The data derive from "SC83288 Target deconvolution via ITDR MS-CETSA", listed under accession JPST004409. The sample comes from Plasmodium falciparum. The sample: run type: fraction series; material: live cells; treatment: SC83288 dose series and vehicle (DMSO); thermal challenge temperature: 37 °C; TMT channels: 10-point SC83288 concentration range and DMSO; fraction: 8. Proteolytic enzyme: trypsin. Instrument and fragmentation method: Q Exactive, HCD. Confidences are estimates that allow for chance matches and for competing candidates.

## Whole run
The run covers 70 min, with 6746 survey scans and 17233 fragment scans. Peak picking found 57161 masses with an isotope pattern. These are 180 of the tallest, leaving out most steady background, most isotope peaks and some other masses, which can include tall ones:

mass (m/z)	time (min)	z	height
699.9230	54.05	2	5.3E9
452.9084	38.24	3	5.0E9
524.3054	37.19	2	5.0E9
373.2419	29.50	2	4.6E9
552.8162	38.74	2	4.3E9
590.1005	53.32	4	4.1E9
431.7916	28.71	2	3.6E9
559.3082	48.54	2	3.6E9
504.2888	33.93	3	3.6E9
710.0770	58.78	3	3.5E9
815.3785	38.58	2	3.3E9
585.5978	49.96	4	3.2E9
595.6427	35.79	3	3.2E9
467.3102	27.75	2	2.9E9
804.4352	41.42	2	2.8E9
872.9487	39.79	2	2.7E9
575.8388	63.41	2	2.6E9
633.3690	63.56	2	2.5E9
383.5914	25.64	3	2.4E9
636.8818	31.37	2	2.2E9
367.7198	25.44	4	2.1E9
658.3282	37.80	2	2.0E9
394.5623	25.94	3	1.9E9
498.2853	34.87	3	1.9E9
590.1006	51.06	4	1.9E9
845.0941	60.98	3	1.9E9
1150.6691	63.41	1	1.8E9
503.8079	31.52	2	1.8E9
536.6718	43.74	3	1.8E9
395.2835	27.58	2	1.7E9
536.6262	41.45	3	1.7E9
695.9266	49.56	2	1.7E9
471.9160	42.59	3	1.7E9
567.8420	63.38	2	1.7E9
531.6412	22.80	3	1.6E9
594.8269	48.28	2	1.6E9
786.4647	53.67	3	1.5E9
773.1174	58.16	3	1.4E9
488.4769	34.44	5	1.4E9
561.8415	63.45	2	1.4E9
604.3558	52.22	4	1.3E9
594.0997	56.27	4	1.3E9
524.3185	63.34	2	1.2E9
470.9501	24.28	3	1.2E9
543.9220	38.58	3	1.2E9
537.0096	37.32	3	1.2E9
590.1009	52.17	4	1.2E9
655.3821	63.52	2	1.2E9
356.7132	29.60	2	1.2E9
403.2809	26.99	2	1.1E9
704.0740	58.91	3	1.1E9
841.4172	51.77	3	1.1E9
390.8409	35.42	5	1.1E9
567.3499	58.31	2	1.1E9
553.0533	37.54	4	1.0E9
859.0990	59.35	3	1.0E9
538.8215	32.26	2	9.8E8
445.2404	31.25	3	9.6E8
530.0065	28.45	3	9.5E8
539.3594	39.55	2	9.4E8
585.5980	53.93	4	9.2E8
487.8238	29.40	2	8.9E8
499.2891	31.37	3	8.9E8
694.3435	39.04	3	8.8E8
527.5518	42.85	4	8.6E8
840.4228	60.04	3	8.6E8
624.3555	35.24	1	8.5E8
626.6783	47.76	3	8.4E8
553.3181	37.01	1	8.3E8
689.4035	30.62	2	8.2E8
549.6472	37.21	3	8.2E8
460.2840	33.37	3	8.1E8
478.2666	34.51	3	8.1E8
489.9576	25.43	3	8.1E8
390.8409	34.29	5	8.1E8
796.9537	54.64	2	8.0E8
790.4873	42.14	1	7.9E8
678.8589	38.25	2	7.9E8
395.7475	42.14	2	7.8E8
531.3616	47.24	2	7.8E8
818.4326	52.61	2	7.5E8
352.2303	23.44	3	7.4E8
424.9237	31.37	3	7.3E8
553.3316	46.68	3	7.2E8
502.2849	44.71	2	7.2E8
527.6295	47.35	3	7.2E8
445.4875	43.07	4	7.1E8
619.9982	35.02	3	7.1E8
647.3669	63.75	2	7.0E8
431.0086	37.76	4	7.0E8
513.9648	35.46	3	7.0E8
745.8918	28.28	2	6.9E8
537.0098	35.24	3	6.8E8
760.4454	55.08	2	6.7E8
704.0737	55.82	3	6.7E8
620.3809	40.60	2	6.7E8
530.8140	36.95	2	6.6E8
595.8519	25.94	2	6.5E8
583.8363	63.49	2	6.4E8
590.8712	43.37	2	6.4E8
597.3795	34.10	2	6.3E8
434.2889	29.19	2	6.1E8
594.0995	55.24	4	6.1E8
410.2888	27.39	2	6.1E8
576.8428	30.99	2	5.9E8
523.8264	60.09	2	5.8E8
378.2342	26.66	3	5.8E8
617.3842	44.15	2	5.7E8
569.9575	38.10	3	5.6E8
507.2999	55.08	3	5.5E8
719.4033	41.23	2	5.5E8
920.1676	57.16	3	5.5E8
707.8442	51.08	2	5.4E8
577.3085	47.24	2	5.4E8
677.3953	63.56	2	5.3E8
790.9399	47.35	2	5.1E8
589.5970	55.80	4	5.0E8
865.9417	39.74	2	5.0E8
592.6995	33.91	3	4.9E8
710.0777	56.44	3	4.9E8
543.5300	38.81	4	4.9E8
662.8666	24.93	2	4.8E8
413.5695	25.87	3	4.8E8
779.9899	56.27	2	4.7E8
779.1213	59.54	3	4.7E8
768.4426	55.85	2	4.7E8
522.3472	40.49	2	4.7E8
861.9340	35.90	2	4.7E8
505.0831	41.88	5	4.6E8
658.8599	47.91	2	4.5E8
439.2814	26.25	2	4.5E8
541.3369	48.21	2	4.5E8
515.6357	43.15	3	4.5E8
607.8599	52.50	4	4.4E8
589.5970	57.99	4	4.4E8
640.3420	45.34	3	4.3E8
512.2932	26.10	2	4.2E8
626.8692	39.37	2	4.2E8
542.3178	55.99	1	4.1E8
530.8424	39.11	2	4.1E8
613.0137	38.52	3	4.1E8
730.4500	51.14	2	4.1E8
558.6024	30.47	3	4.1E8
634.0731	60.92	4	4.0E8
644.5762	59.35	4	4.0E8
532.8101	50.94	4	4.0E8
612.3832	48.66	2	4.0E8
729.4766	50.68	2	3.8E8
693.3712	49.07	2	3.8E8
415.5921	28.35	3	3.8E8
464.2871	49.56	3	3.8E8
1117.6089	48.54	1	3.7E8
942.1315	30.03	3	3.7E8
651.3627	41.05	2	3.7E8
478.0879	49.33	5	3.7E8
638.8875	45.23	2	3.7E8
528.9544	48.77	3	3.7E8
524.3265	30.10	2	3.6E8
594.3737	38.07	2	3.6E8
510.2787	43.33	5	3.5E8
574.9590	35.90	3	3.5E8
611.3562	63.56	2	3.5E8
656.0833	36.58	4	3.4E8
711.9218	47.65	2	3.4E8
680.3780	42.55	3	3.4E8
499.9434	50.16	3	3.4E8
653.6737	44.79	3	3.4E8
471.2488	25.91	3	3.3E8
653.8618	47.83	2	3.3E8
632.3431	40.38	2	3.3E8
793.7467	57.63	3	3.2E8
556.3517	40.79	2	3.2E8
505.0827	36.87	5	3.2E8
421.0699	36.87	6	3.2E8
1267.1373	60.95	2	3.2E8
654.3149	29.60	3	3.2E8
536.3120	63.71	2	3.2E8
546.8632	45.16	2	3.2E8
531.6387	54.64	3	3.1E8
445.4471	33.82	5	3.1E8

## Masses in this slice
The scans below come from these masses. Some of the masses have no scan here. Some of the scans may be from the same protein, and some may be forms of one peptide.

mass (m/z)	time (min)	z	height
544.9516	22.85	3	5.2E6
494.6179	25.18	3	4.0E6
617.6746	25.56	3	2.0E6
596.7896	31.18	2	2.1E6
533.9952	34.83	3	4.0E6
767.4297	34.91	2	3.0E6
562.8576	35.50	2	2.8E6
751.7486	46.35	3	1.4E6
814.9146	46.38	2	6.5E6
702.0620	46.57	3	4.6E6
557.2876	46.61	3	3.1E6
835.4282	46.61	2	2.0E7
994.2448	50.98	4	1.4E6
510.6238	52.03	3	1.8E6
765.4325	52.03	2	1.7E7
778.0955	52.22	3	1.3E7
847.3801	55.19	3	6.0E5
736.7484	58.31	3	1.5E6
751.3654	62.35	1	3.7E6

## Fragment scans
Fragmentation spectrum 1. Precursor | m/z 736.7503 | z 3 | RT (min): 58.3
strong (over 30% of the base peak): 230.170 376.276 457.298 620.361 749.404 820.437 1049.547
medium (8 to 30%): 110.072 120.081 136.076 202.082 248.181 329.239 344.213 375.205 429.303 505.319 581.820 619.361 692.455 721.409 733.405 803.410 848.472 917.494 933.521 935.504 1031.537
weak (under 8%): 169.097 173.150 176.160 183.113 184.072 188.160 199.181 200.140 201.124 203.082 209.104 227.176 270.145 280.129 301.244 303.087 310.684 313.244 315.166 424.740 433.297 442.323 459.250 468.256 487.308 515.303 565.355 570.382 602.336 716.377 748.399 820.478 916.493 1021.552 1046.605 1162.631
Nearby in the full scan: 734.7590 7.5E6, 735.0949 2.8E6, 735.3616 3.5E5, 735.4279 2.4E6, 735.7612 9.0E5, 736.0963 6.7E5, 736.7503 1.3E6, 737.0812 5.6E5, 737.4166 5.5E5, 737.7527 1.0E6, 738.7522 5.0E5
Possible peptides:
1. (+229.16)-NIYEVSNILLSNNEK(+229.16)	firm
Source protein: N-acetylgalactosaminide beta-1,3-galactosyltransferase (PF3D7_0310400, O77361)
Fragment annotation: [(749.40, "b4+"), (230.17, "tag ion"), (376.28, "y1+"), (1049.55, "b7+"), (457.30, "b2+"), (620.36, "b3+"), (820.44, "y5+"), (848.47, "b5+"), (917.49, "b6-H2O+"), (136.08, "immonium Y"), (935.50, "b6+"), (344.21, "b1+"), (505.32, "y2+"), (619.36, "y3+"), (933.52, "y6+"), (1031.54, "b7-H2O+"), (202.08, "internal-SN"), (733.41, "y4+"), (429.30, "a2+"), (803.41, "y5-NH3+"), (721.41, "y11-H2O++"), (1021.55, "a7+"), (1046.61, "y7+"), (1162.63, "b8+"), (487.31, "y2-H2O+"), (916.49, "y6-NH3+"), (199.18, "internal-IL-CO"), (183.11, "internal-LS-H2O"), (716.38, "y4-NH3+"), (184.07, "internal-SN-H2O"), (227.18, "internal-IL"), (201.12, "internal-LS"), (602.34, "y3-NH3+"), (820.48, "a5+"), (315.17, "internal-SNI")]

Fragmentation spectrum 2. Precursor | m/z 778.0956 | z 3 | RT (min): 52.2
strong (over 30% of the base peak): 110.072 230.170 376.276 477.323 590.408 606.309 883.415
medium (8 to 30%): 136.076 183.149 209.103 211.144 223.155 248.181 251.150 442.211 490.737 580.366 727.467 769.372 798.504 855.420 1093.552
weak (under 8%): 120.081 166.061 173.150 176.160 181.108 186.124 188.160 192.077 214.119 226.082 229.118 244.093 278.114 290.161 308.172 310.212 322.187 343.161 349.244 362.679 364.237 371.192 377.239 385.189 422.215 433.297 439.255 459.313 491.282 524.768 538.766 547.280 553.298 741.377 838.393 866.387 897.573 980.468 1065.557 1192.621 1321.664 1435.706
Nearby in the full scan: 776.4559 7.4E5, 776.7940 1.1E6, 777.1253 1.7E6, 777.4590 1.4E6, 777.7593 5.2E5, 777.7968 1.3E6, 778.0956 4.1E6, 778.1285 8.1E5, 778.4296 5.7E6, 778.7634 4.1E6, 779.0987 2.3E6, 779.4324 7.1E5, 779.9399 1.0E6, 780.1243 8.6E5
Possible peptides:
1. (+229.16)-FNDYNPLVENVAHITK(+229.16)	firm
Source protein: Proteasome subunit beta type-6, putative (PF3D7_0931800, Q8I0U7)
Fragment annotation: [(883.42, "b5+"), (477.32, "y2+"), (606.31, "b3+"), (110.07, "immonium H"), (230.17, "tag ion"), (590.41, "y3+"), (376.28, "y1+"), (769.37, "b4+"), (136.08, "immonium Y"), (727.47, "y4+"), (209.10, "internal-AH"), (183.15, "internal-PL-CO"), (223.16, "internal-HI-CO"), (798.50, "y5+"), (1093.55, "b7+"), (211.14, "internal-PL"), (855.42, "a5+"), (251.15, "internal-HI"), (364.24, "y4++"), (491.28, "b2+"), (377.24, "b1+"), (343.16, "internal-VEN"), (980.47, "b6+"), (181.11, "internal-AH-CO"), (244.09, "internal-EN"), (1065.56, "a7+"), (229.12, "internal-VE"), (278.11, "internal-YN"), (1192.62, "b8+"), (322.19, "internal-AHI"), (310.21, "internal-PLV"), (439.26, "internal-PLVE"), (866.39, "b5-NH3+"), (349.24, "a1+"), (186.12, "internal-NV-CO"), (120.08, "immonium F"), (459.31, "y2-H2O+"), (308.17, "internal-VAH"), (226.08, "internal-EN-H2O"), (1435.71, "b10+"), (1321.66, "b9+"), (897.57, "y6+"), (214.12, "internal-NV"), (553.30, "internal-PLVEN"), (422.22, "internal-NVAH"), (741.38, "a4+")]

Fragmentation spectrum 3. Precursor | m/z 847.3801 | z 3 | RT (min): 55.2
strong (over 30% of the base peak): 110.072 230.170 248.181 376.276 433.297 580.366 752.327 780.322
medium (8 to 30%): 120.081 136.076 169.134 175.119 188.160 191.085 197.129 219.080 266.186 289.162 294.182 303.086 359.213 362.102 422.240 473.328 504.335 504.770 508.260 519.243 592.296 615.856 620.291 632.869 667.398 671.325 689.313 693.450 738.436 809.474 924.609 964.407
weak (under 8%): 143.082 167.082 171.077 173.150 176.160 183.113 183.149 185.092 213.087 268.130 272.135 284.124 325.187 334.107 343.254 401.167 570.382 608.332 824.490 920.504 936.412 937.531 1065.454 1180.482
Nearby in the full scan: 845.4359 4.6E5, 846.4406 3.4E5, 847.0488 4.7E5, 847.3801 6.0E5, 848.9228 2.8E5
Possible peptides:
1. (+229.16)-EC(+57.02)TC(+57.02)PSTN(+0.98)SSMDDMIFGK(+229.16) with an M+1 precursor	good
Source protein: N-acetylgalactosaminide beta-1,3-galactosyltransferase (PF3D7_0310400, O77361)
Fragment annotation: [(230.17, "tag ion"), (580.37, "y3+"), (433.30, "y2+"), (376.28, "y1+"), (780.32, "b4+"), (752.33, "a4+"), (120.08, "immonium F"), (693.45, "y4+"), (620.29, "b3+"), (359.21, "b1+"), (964.41, "b6+"), (519.24, "b2+"), (592.30, "a3+"), (362.10, "internal-MDD"), (671.33, "y10-H2O++"), (1065.45, "b7+"), (401.17, "internal-PSTN(+0.98)"), (1180.48, "b8+"), (334.11, "internal-SMD"), (936.41, "a6+"), (824.49, "y5+")]

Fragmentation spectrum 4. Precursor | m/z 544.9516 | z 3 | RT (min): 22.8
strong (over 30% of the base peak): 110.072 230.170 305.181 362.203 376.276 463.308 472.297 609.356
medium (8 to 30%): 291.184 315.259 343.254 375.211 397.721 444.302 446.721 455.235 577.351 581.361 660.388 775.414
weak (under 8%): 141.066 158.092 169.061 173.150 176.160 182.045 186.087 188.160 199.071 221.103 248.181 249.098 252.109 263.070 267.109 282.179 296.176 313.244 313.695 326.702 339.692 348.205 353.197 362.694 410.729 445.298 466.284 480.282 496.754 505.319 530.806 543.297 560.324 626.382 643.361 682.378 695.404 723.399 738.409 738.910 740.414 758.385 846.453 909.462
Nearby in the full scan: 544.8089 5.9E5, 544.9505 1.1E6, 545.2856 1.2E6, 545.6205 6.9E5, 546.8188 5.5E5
Possible peptides:
1. (+229.16)-IEHNADM(+15.99)NSK(+229.16)	firm
Source protein: N-acetylgalactosaminide beta-1,3-galactosyltransferase (PF3D7_0310400, O77361)
Fragment annotation: [(472.30, "b2+"), (110.07, "immonium H"), (230.17, "tag ion"), (362.20, "b4++"), (305.18, "b3++"), (609.36, "b3+"), (463.31, "y2+"), (376.28, "y1+"), (343.25, "b1+"), (577.35, "y3+"), (455.24, "b6++"), (660.39, "y4-CH4SO+"), (581.36, "a3+"), (444.30, "a2+"), (775.41, "y5-CH4SO+"), (446.72, "b6-NH3++"), (315.26, "a1+"), (397.72, "b5++"), (560.32, "y3-NH3+"), (723.40, "b4+"), (186.09, "internal-NA"), (158.09, "internal-NA-CO"), (362.69, "y4++"), (846.45, "y6-CH4SO+"), (252.11, "internal-HN"), (353.20, "b4-H2O++"), (267.11, "internal-EH"), (296.18, "b3-H2O++"), (909.46, "b6+"), (445.30, "y2-H2O+"), (249.10, "internal-EH-H2O"), (695.40, "a4+"), (263.07, "internal-DM(+15.99)")]

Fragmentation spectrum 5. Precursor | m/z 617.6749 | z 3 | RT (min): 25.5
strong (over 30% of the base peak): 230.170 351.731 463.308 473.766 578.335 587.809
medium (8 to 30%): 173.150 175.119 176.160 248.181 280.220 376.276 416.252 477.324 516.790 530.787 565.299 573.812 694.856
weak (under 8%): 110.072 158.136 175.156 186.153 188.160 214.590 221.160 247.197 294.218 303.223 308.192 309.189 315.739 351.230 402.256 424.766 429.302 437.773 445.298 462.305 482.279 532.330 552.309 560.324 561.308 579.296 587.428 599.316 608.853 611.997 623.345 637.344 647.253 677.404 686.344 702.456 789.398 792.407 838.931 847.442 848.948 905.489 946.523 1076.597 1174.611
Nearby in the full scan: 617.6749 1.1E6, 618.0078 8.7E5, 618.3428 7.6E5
Possible peptides:
1. (+229.16)-K(+229.16)DEDNNVN(+0.98)SK(+229.16)	firm
Source protein: carbamoyl-phosphate synthase (ammonia) (Q27732)
Fragment annotation: [(463.31, "y2+"), (230.17, "tag ion"), (473.77, "b4++"), (578.34, "y3+"), (587.81, "b6++"), (351.73, "b2++"), (376.28, "y1+"), (530.79, "b5++"), (416.25, "b3++"), (694.86, "b8++"), (612.00, "p-NH3+++"), (1174.61, "b6+"), (677.40, "y4+"), (702.46, "b2+"), (637.34, "b7++"), (561.31, "y3-NH3+"), (587.43, "b1+"), (294.22, "b1++"), (905.49, "y6+"), (560.32, "y3-H2O+"), (579.30, "b6-NH3++"), (946.52, "b4+"), (686.34, "b8-NH3++"), (445.30, "y2-H2O+")]

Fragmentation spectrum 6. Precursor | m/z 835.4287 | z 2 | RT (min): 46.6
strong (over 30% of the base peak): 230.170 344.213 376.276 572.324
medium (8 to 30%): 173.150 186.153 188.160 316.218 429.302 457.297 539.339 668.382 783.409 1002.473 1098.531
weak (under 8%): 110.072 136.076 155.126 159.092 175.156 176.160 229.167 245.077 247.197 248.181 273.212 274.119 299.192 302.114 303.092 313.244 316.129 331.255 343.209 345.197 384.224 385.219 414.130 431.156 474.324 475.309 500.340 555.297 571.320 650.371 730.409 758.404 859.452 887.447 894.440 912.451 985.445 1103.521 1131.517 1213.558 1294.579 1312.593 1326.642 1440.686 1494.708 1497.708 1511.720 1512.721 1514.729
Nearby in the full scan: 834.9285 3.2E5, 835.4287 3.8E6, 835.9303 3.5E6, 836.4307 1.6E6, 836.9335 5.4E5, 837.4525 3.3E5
Possible peptides:
1. (+229.16)-NIDWEDEYK(+229.16)	firm
Source protein: Inner membrane complex protein 1c, putative (PF3D7_1003600, Q8IK01)
Fragment annotation: [(230.17, "tag ion"), (572.32, "b3+"), (344.21, "b1+"), (376.28, "y1+"), (539.34, "y2+"), (668.38, "y3+"), (1002.47, "b6+"), (429.30, "a2+"), (316.22, "a1+"), (457.30, "b2+"), (783.41, "y4+"), (1098.53, "y6+"), (887.45, "b5+"), (758.40, "b4+"), (1131.52, "b7+"), (650.37, "y3-H2O+"), (912.45, "y5+"), (159.09, "immonium W"), (1213.56, "y7+"), (136.08, "immonium Y"), (730.41, "a4+"), (555.30, "b3-NH3+"), (302.11, "internal-DW"), (1103.52, "a7+"), (859.45, "a5+"), (894.44, "y5-H2O+"), (431.16, "internal-DWE"), (274.12, "internal-DW-CO"), (245.08, "internal-ED"), (985.45, "b6-NH3+"), (1326.64, "y8+"), (1294.58, "b8+"), (316.13, "internal-WE")]

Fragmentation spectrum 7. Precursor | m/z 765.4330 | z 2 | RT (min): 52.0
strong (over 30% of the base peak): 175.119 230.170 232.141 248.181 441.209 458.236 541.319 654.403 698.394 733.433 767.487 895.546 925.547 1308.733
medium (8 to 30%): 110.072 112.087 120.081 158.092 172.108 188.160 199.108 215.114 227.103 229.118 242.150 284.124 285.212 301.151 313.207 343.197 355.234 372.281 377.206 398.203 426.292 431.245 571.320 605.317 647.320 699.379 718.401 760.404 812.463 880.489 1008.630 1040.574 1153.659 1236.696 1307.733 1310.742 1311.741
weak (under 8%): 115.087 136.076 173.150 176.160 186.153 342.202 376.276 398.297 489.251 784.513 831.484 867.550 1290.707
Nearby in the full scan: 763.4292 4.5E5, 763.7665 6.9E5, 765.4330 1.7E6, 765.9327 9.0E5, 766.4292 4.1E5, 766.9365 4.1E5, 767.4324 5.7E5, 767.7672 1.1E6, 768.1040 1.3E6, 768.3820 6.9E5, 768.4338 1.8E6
Possible peptides:
1. (+229.16)-M(+15.99)LDIIQIPEGR	firm
Source protein: Ribonucleotide reductase small subunit (Q6BBQ6)
Fragment annotation: [(733.43, "p-CH4SO++"), (541.32, "b3-CH4SO+"), (230.17, "tag ion"), (232.14, "y2+"), (925.55, "y8+"), (458.24, "y4+"), (654.40, "b4-CH4SO+"), (895.55, "b6-CH4SO+"), (441.21, "y4-NH3+"), (175.12, "y1+"), (767.49, "b5-CH4SO+"), (1153.66, "y10+"), (1040.57, "y9+"), (812.46, "y7+"), (158.09, "y1-NH3+"), (571.32, "y5+"), (718.40, "b4+"), (605.32, "b3+"), (426.29, "b2-CH4SO+"), (699.38, "y6+"), (112.09, "immonium R-NH3"), (355.23, "internal-IIQ"), (1008.63, "b7-CH4SO+"), (215.11, "y2-NH3+"), (284.12, "internal-PEG"), (377.21, "b1+"), (342.20, "internal-LDI"), (831.48, "b5+")]

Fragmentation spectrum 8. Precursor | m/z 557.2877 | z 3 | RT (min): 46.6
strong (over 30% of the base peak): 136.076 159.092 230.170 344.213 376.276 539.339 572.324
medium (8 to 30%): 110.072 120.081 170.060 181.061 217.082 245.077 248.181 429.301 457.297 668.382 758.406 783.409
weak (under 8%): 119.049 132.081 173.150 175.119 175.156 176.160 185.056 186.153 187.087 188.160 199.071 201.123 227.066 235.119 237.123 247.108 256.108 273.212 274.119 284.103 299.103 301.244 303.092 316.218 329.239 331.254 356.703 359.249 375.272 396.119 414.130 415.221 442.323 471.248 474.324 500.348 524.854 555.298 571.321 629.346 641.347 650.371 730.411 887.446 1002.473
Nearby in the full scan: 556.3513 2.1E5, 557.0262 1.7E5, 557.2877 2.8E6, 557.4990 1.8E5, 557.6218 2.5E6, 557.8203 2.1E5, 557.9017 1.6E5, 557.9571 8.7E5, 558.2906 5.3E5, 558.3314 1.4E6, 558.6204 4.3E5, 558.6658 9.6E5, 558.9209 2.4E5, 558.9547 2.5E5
The same neutral mass as scan 6, in a different charge state and at about the same time. Recurring here: that scan's b3+, b4+, b5+, b6+, y1+, y2+, y3+ and y4+.
Possible peptides:
1. (+229.16)-NIDWEDEYK(+229.16)	firm
Source protein: Inner membrane complex protein 1c, putative (PF3D7_1003600, Q8IK01)
Fragment annotation: [(572.32, "b3+"), (376.28, "y1+"), (159.09, "immonium W"), (230.17, "tag ion"), (136.08, "immonium Y"), (539.34, "y2+"), (344.21, "b1+"), (457.30, "b2+"), (429.30, "a2+"), (783.41, "y4+"), (668.38, "y3+"), (217.08, "internal-ED-CO"), (758.41, "b4+"), (245.08, "internal-ED"), (227.07, "internal-ED-H2O"), (1002.47, "b6+"), (650.37, "y3-H2O+"), (316.22, "a1+"), (730.41, "a4+"), (887.45, "b5+"), (359.25, "y1-NH3+"), (555.30, "b3-NH3+")]

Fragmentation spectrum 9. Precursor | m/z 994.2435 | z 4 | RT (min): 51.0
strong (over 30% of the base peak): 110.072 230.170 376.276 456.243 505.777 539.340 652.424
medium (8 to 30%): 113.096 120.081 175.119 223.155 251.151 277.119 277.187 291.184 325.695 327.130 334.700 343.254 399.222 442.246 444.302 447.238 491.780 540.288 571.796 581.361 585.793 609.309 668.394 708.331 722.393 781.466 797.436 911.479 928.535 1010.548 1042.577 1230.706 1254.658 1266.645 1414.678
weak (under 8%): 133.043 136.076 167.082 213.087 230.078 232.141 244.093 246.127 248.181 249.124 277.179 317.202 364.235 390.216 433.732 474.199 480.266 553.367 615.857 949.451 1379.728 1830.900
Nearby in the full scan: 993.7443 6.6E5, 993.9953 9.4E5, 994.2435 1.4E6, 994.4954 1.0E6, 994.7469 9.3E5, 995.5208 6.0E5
Possible peptides:
1. (+229.16)-LTHSENVC(+57.02)LNEEQNIHLLDNDPN(+0.98)NFEIYK(+229.16) with an M+2 precursor	fair
2. (+229.16)-LTHSENVC(+57.02)LNEEQNIHLLDNDPNN(+0.98)FEIYK(+229.16) with an M+2 precursor	speculative
Source protein: N-acetylgalactosaminide beta-1,3-galactosyltransferase (PF3D7_0310400, O77361)
Fragment annotation for the leading candidate: [(539.34, "y2+"), (456.24, "b6++"), (376.28, "y1+"), (230.17, "tag ion"), (652.42, "y3+"), (110.07, "immonium H"), (505.78, "b7++"), (120.08, "immonium F"), (1266.65, "b9-NH3+"), (781.47, "y4+"), (581.36, "b3+"), (251.15, "internal-IH"), (928.54, "y5+"), (327.13, "internal-NDP"), (444.30, "b2+"), (911.48, "b6+"), (399.22, "b5++"), (1010.55, "b7+"), (334.70, "b4++"), (447.24, "b6-H2O++"), (585.79, "b8++"), (797.44, "b5+"), (343.25, "b1+"), (1254.66, "y8+"), (291.18, "b3++"), (1042.58, "y6+"), (223.16, "internal-IH-CO"), (668.39, "b4+"), (277.12, "internal-FE"), (325.70, "b4-H2O++"), (390.22, "b5-H2O++"), (133.04, "immonium C(cam)"), (213.09, "internal-DP"), (136.08, "immonium Y"), (249.12, "internal-FE-CO"), (474.20, "internal-PN(+0.98)NF"), (244.09, "internal-EN"), (949.45, "b14++"), (553.37, "a3+"), (230.08, "internal-DN"), (364.24, "internal-IHL")]

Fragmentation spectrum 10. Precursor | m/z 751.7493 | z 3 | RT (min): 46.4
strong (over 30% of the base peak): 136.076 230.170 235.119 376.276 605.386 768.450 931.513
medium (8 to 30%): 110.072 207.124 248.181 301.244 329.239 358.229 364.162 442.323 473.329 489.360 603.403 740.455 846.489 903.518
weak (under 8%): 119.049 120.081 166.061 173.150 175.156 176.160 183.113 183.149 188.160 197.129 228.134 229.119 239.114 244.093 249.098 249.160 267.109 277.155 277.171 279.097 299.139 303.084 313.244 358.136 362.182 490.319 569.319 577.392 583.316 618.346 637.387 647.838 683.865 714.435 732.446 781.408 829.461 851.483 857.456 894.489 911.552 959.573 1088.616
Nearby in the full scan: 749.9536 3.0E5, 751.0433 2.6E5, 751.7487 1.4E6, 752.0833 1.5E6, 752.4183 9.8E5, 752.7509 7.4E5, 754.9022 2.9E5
Possible peptides:
1. (+229.16)-VIYYYPHEINENIK(+229.16)	firm
Source protein: CCZ1/INTU/HSP4 first Longin domain-containing protein (PF3D7_1107200, Q8IIT1)
Fragment annotation: [(136.08, "immonium Y"), (230.17, "tag ion"), (768.45, "b4+"), (605.39, "b3+"), (376.28, "y1+"), (931.51, "b5+"), (235.12, "internal-PH"), (110.07, "immonium H"), (442.32, "b2+"), (207.12, "internal-PH-CO"), (329.24, "b1+"), (846.49, "y5+"), (489.36, "y2+"), (603.40, "y3+"), (301.24, "a1+"), (364.16, "internal-PHE"), (740.46, "a4+"), (903.52, "a5+"), (732.45, "y4+"), (959.57, "y6+"), (577.39, "a3+"), (583.32, "b7++"), (267.11, "internal-HE"), (244.09, "internal-NE"), (1088.62, "y7+"), (829.46, "y5-NH3+"), (647.84, "b8++"), (228.13, "internal-IN"), (358.14, "internal-NEN"), (277.16, "internal-IY"), (714.44, "y4-H2O+"), (249.10, "internal-HE-H2O"), (249.16, "internal-IY-CO"), (239.11, "internal-HE-CO")]

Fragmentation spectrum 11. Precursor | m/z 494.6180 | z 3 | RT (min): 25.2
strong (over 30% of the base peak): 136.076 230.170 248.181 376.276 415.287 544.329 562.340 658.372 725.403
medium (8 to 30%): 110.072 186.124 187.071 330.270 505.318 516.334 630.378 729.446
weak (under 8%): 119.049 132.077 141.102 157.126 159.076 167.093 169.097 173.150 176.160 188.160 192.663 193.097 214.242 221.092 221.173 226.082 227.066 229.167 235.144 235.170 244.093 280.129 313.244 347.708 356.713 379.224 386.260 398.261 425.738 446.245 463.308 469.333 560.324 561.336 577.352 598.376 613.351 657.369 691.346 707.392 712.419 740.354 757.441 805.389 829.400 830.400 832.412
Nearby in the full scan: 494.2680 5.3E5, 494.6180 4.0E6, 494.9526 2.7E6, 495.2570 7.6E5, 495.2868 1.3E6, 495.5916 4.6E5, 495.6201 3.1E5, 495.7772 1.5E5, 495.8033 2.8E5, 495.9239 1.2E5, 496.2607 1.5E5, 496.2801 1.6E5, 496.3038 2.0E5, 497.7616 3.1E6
Possible peptides:
1. K(+229.16)GENVYGEK(+229.16)	good
Source protein: Ribonucleotide reductase small subunit (Q6BBQ6)
Fragment annotation: [(136.08, "immonium Y"), (230.17, "tag ion"), (562.34, "y3+"), (658.37, "b4+"), (376.28, "y1+"), (725.40, "y4+"), (544.33, "b3+"), (415.29, "b2+"), (505.32, "y2+"), (729.45, "a5+"), (630.38, "a4+"), (516.33, "a3+"), (187.07, "internal-GE"), (330.27, "a1+"), (757.44, "b5+"), (226.08, "internal-EN-H2O"), (221.09, "internal-YG"), (379.22, "b5++"), (159.08, "internal-GE-CO"), (193.10, "internal-YG-CO"), (398.26, "b2-NH3+"), (244.09, "internal-EN"), (707.39, "y4-H2O+")]

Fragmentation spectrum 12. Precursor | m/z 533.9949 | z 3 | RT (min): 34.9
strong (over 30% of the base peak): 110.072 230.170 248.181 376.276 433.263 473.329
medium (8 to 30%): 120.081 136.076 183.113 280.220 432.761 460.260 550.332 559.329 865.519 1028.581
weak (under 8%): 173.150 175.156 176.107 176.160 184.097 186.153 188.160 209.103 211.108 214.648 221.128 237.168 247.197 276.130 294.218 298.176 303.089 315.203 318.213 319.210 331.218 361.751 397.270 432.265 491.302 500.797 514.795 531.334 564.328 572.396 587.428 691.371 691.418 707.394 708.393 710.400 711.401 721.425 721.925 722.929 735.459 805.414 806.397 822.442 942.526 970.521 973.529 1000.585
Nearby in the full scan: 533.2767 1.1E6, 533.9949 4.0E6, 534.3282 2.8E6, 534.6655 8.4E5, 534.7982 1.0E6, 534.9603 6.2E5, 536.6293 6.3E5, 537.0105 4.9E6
Possible peptides:
1. (+229.16)-K(+229.16)YDYVPK(+229.16)	good
Source protein: N-acetylgalactosaminide beta-1,3-galactosyltransferase (PF3D7_0310400, O77361)
Fragment annotation: [(433.26, "b3++"), (230.17, "tag ion"), (473.33, "y2+"), (376.28, "y1+"), (865.52, "b3+"), (136.08, "immonium Y"), (1028.58, "b4+"), (735.46, "y4+"), (587.43, "b1+"), (514.80, "b4++"), (294.22, "b1++"), (1000.59, "a4+"), (572.40, "y3+"), (564.33, "b5++"), (237.17, "y2++")]

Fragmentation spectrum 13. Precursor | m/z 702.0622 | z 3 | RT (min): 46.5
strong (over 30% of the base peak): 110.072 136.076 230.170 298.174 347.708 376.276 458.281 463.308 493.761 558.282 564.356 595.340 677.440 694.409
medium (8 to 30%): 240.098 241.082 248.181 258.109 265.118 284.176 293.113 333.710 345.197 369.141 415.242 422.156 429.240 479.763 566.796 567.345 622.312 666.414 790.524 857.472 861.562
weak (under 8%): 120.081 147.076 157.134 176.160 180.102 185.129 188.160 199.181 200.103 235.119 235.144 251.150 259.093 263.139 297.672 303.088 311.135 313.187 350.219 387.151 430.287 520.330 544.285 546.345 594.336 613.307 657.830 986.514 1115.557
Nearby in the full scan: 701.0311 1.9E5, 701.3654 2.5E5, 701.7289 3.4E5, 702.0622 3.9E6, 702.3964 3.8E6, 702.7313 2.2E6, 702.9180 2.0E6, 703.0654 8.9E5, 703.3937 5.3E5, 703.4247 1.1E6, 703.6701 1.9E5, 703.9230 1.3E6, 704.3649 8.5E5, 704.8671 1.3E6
Possible peptides:
1. (+229.16)-DLHVYEEQALITSK(+229.16)	firm
Source protein: Ribonucleotide reductase small subunit (Q6BBQ6)
Fragment annotation: [(595.34, "b3+"), (298.17, "b3++"), (564.36, "y3+"), (347.71, "b4++"), (230.17, "tag ion"), (463.31, "y2+"), (694.41, "b4+"), (458.28, "b2+"), (493.76, "b6++"), (677.44, "y4+"), (110.07, "immonium H"), (558.28, "b7++"), (376.28, "y1+"), (136.08, "immonium Y"), (345.20, "b1+"), (622.31, "b8++"), (429.24, "b5++"), (293.11, "internal-YE"), (567.35, "a3+"), (790.52, "y5+"), (857.47, "b5+"), (240.10, "internal-EQ-H2O"), (265.12, "internal-YE-CO"), (422.16, "internal-YEE"), (258.11, "internal-EQ"), (241.08, "internal-EE-H2O"), (369.14, "internal-EEQ-H2O"), (666.41, "a4+"), (861.56, "y6+"), (986.51, "b6+"), (430.29, "a2+"), (657.83, "b9++"), (1115.56, "b7+"), (235.14, "internal-VY-CO"), (387.15, "internal-EEQ"), (613.31, "b8-H2O++"), (259.09, "internal-EE"), (200.10, "internal-QA"), (263.14, "internal-VY"), (546.35, "y3-H2O+"), (313.19, "internal-QAL"), (251.15, "internal-LH"), (157.13, "internal-AL-CO"), (185.13, "internal-AL"), (350.22, "internal-LHV")]

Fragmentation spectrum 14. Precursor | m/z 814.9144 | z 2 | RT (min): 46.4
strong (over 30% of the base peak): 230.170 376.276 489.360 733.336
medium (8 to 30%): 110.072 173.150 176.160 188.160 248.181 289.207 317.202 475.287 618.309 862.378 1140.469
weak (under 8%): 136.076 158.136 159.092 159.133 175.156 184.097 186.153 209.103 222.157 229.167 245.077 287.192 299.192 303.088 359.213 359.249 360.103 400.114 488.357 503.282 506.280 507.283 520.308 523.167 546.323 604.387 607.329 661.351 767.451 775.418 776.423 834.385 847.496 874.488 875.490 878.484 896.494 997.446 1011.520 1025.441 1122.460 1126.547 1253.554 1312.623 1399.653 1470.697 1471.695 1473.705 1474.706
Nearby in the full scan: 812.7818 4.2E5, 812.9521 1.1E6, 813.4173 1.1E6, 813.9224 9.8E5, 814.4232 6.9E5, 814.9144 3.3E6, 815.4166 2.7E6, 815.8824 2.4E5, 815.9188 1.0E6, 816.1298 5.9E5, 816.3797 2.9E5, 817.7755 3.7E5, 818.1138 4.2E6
Possible peptides:
1. (+229.16)-SWDDEYDIK(+229.16)	firm
Source protein: Proteasome subunit beta type-6, putative (PF3D7_0931800, Q8I0U7)
Fragment annotation: [(230.17, "tag ion"), (489.36, "y2+"), (376.28, "y1+"), (733.34, "b4+"), (317.20, "b1+"), (1140.47, "b7+"), (618.31, "b3+"), (862.38, "b5+"), (289.21, "a1+"), (475.29, "a2+"), (604.39, "y3+"), (896.49, "y5+"), (1011.52, "y6+"), (136.08, "immonium Y"), (767.45, "y4+"), (159.09, "immonium W"), (503.28, "b2+"), (834.39, "a5+"), (997.45, "a6+"), (1025.44, "b6+"), (1253.55, "b8+"), (1126.55, "y7+"), (878.48, "y5-H2O+"), (1122.46, "b7-H2O+"), (523.17, "internal-DDEY"), (245.08, "internal-DE"), (360.10, "internal-DDE"), (359.25, "y1-NH3+"), (1312.62, "y8+")]

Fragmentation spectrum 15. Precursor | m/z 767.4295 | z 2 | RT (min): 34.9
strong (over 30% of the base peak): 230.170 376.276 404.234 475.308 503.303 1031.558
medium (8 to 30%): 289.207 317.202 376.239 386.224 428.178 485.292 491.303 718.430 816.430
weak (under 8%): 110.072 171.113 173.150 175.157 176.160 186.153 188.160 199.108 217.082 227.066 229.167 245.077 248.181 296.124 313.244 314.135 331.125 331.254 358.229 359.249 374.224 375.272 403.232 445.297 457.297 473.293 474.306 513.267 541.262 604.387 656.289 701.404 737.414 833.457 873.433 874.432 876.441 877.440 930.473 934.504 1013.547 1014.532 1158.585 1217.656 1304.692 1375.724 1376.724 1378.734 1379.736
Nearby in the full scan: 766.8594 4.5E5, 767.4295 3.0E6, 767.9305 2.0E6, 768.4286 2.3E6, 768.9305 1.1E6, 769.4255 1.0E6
Possible peptides:
1. (+229.16)-SSVPTN(+0.98)NIDK(+229.16)	firm
Source protein: N-acetylgalactosaminide beta-1,3-galactosyltransferase (PF3D7_0310400, O77361)
Fragment annotation: [(230.17, "tag ion"), (404.23, "b2+"), (376.28, "y1+"), (475.31, "a3+"), (503.30, "b3+"), (1031.56, "y7+"), (317.20, "b1+"), (718.43, "y4+"), (376.24, "a2+"), (491.30, "y2+"), (386.22, "b2-H2O+"), (816.43, "b6+"), (428.18, "internal-PTN(+0.98)N"), (485.29, "b3-H2O+"), (289.21, "a1+"), (930.47, "b7+"), (604.39, "y3+"), (833.46, "y5+"), (541.26, "internal-PTN(+0.98)NI"), (656.29, "internal-PTN(+0.98)NID"), (314.14, "internal-PTN(+0.98)"), (1158.59, "b9+"), (934.50, "y6+"), (701.40, "b5+"), (473.29, "y2-H2O+"), (1013.55, "y7-H2O+"), (199.11, "internal-PT"), (171.11, "internal-PT-CO"), (1014.53, "y7-NH3+"), (296.12, "internal-PTN(+0.98)-H2O"), (217.08, "internal-TN(+0.98)"), (359.25, "y1-NH3+"), (331.13, "internal-TN(+0.98)N"), (1217.66, "y9+")]

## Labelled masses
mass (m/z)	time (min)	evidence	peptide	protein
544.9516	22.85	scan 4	(+229.16)-IEHNADM(+15.99)NSK(+229.16)	N-acetylgalactosaminide beta-1,3-galactosyltransferase (O77361)
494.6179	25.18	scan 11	K(+229.16)GENVYGEK(+229.16)	Ribonucleotide reductase small subunit (Q6BBQ6)
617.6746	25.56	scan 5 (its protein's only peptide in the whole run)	(+229.16)-K(+229.16)DEDNNVN(+0.98)SK(+229.16)	carbamoyl-phosphate synthase (ammonia) (Q27732) (rests on one peptide)
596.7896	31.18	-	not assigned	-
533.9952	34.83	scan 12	(+229.16)-K(+229.16)YDYVPK(+229.16)	N-acetylgalactosaminide beta-1,3-galactosyltransferase (O77361)
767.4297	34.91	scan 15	(+229.16)-SSVPTN(+0.98)NIDK(+229.16)	N-acetylgalactosaminide beta-1,3-galactosyltransferase (O77361)
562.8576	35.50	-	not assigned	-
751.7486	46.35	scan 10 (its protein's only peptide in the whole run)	(+229.16)-VIYYYPHEINENIK(+229.16)	CCZ1/INTU/HSP4 first Longin domain-containing protein (Q8IIT1) (rests on one peptide)
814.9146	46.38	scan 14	(+229.16)-SWDDEYDIK(+229.16)	Proteasome subunit beta type-6, putative (Q8I0U7)
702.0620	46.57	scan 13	(+229.16)-DLHVYEEQALITSK(+229.16)	Ribonucleotide reductase small subunit (Q6BBQ6)
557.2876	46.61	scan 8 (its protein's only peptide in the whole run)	(+229.16)-NIDWEDEYK(+229.16)	Inner membrane complex protein 1c, putative (Q8IK01) (rests on one peptide)
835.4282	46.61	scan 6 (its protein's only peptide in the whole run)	(+229.16)-NIDWEDEYK(+229.16)	Inner membrane complex protein 1c, putative (Q8IK01) (rests on one peptide)
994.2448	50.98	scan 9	(+229.16)-LTHSENVC(+57.02)LNEEQNIHLLDNDPN(+0.98)NFEIYK(+229.16) with an M+2 precursor (uncertain)	N-acetylgalactosaminide beta-1,3-galactosyltransferase (O77361)
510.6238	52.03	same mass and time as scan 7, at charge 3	(+229.16)-M(+15.99)LDIIQIPEGR	Ribonucleotide reductase small subunit (Q6BBQ6)
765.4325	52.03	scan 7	(+229.16)-M(+15.99)LDIIQIPEGR	Ribonucleotide reductase small subunit (Q6BBQ6)
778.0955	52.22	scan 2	(+229.16)-FNDYNPLVENVAHITK(+229.16)	Proteasome subunit beta type-6, putative (Q8I0U7)
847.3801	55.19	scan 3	(+229.16)-EC(+57.02)TC(+57.02)PSTN(+0.98)SSMDDMIFGK(+229.16) with an M+1 precursor	N-acetylgalactosaminide beta-1,3-galactosyltransferase (O77361)
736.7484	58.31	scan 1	(+229.16)-NIYEVSNILLSNNEK(+229.16)	N-acetylgalactosaminide beta-1,3-galactosyltransferase (O77361)
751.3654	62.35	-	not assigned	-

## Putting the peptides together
- Scans 1, 3, 4, 9, 12 and 15: 6 peptides of N-acetylgalactosaminide beta-1,3-galactosyltransferase (PF3D7_0310400, O77361). These scans cover residues 298-312, 336-364, 715-721, 827-844, 950-959 and 1091-1100 of its 1294 residues.
- Scans 2 and 14: 2 peptides of Proteasome subunit beta type-6, putative (PF3D7_0931800, Q8I0U7). These scans cover residues 16-24 and 152-167 of its 282 residues.
- Scans 7, 11 and 13: 3 peptides of Ribonucleotide reductase small subunit (Q6BBQ6). These scans cover residues 76-100 and 308-316 of its 324 residues.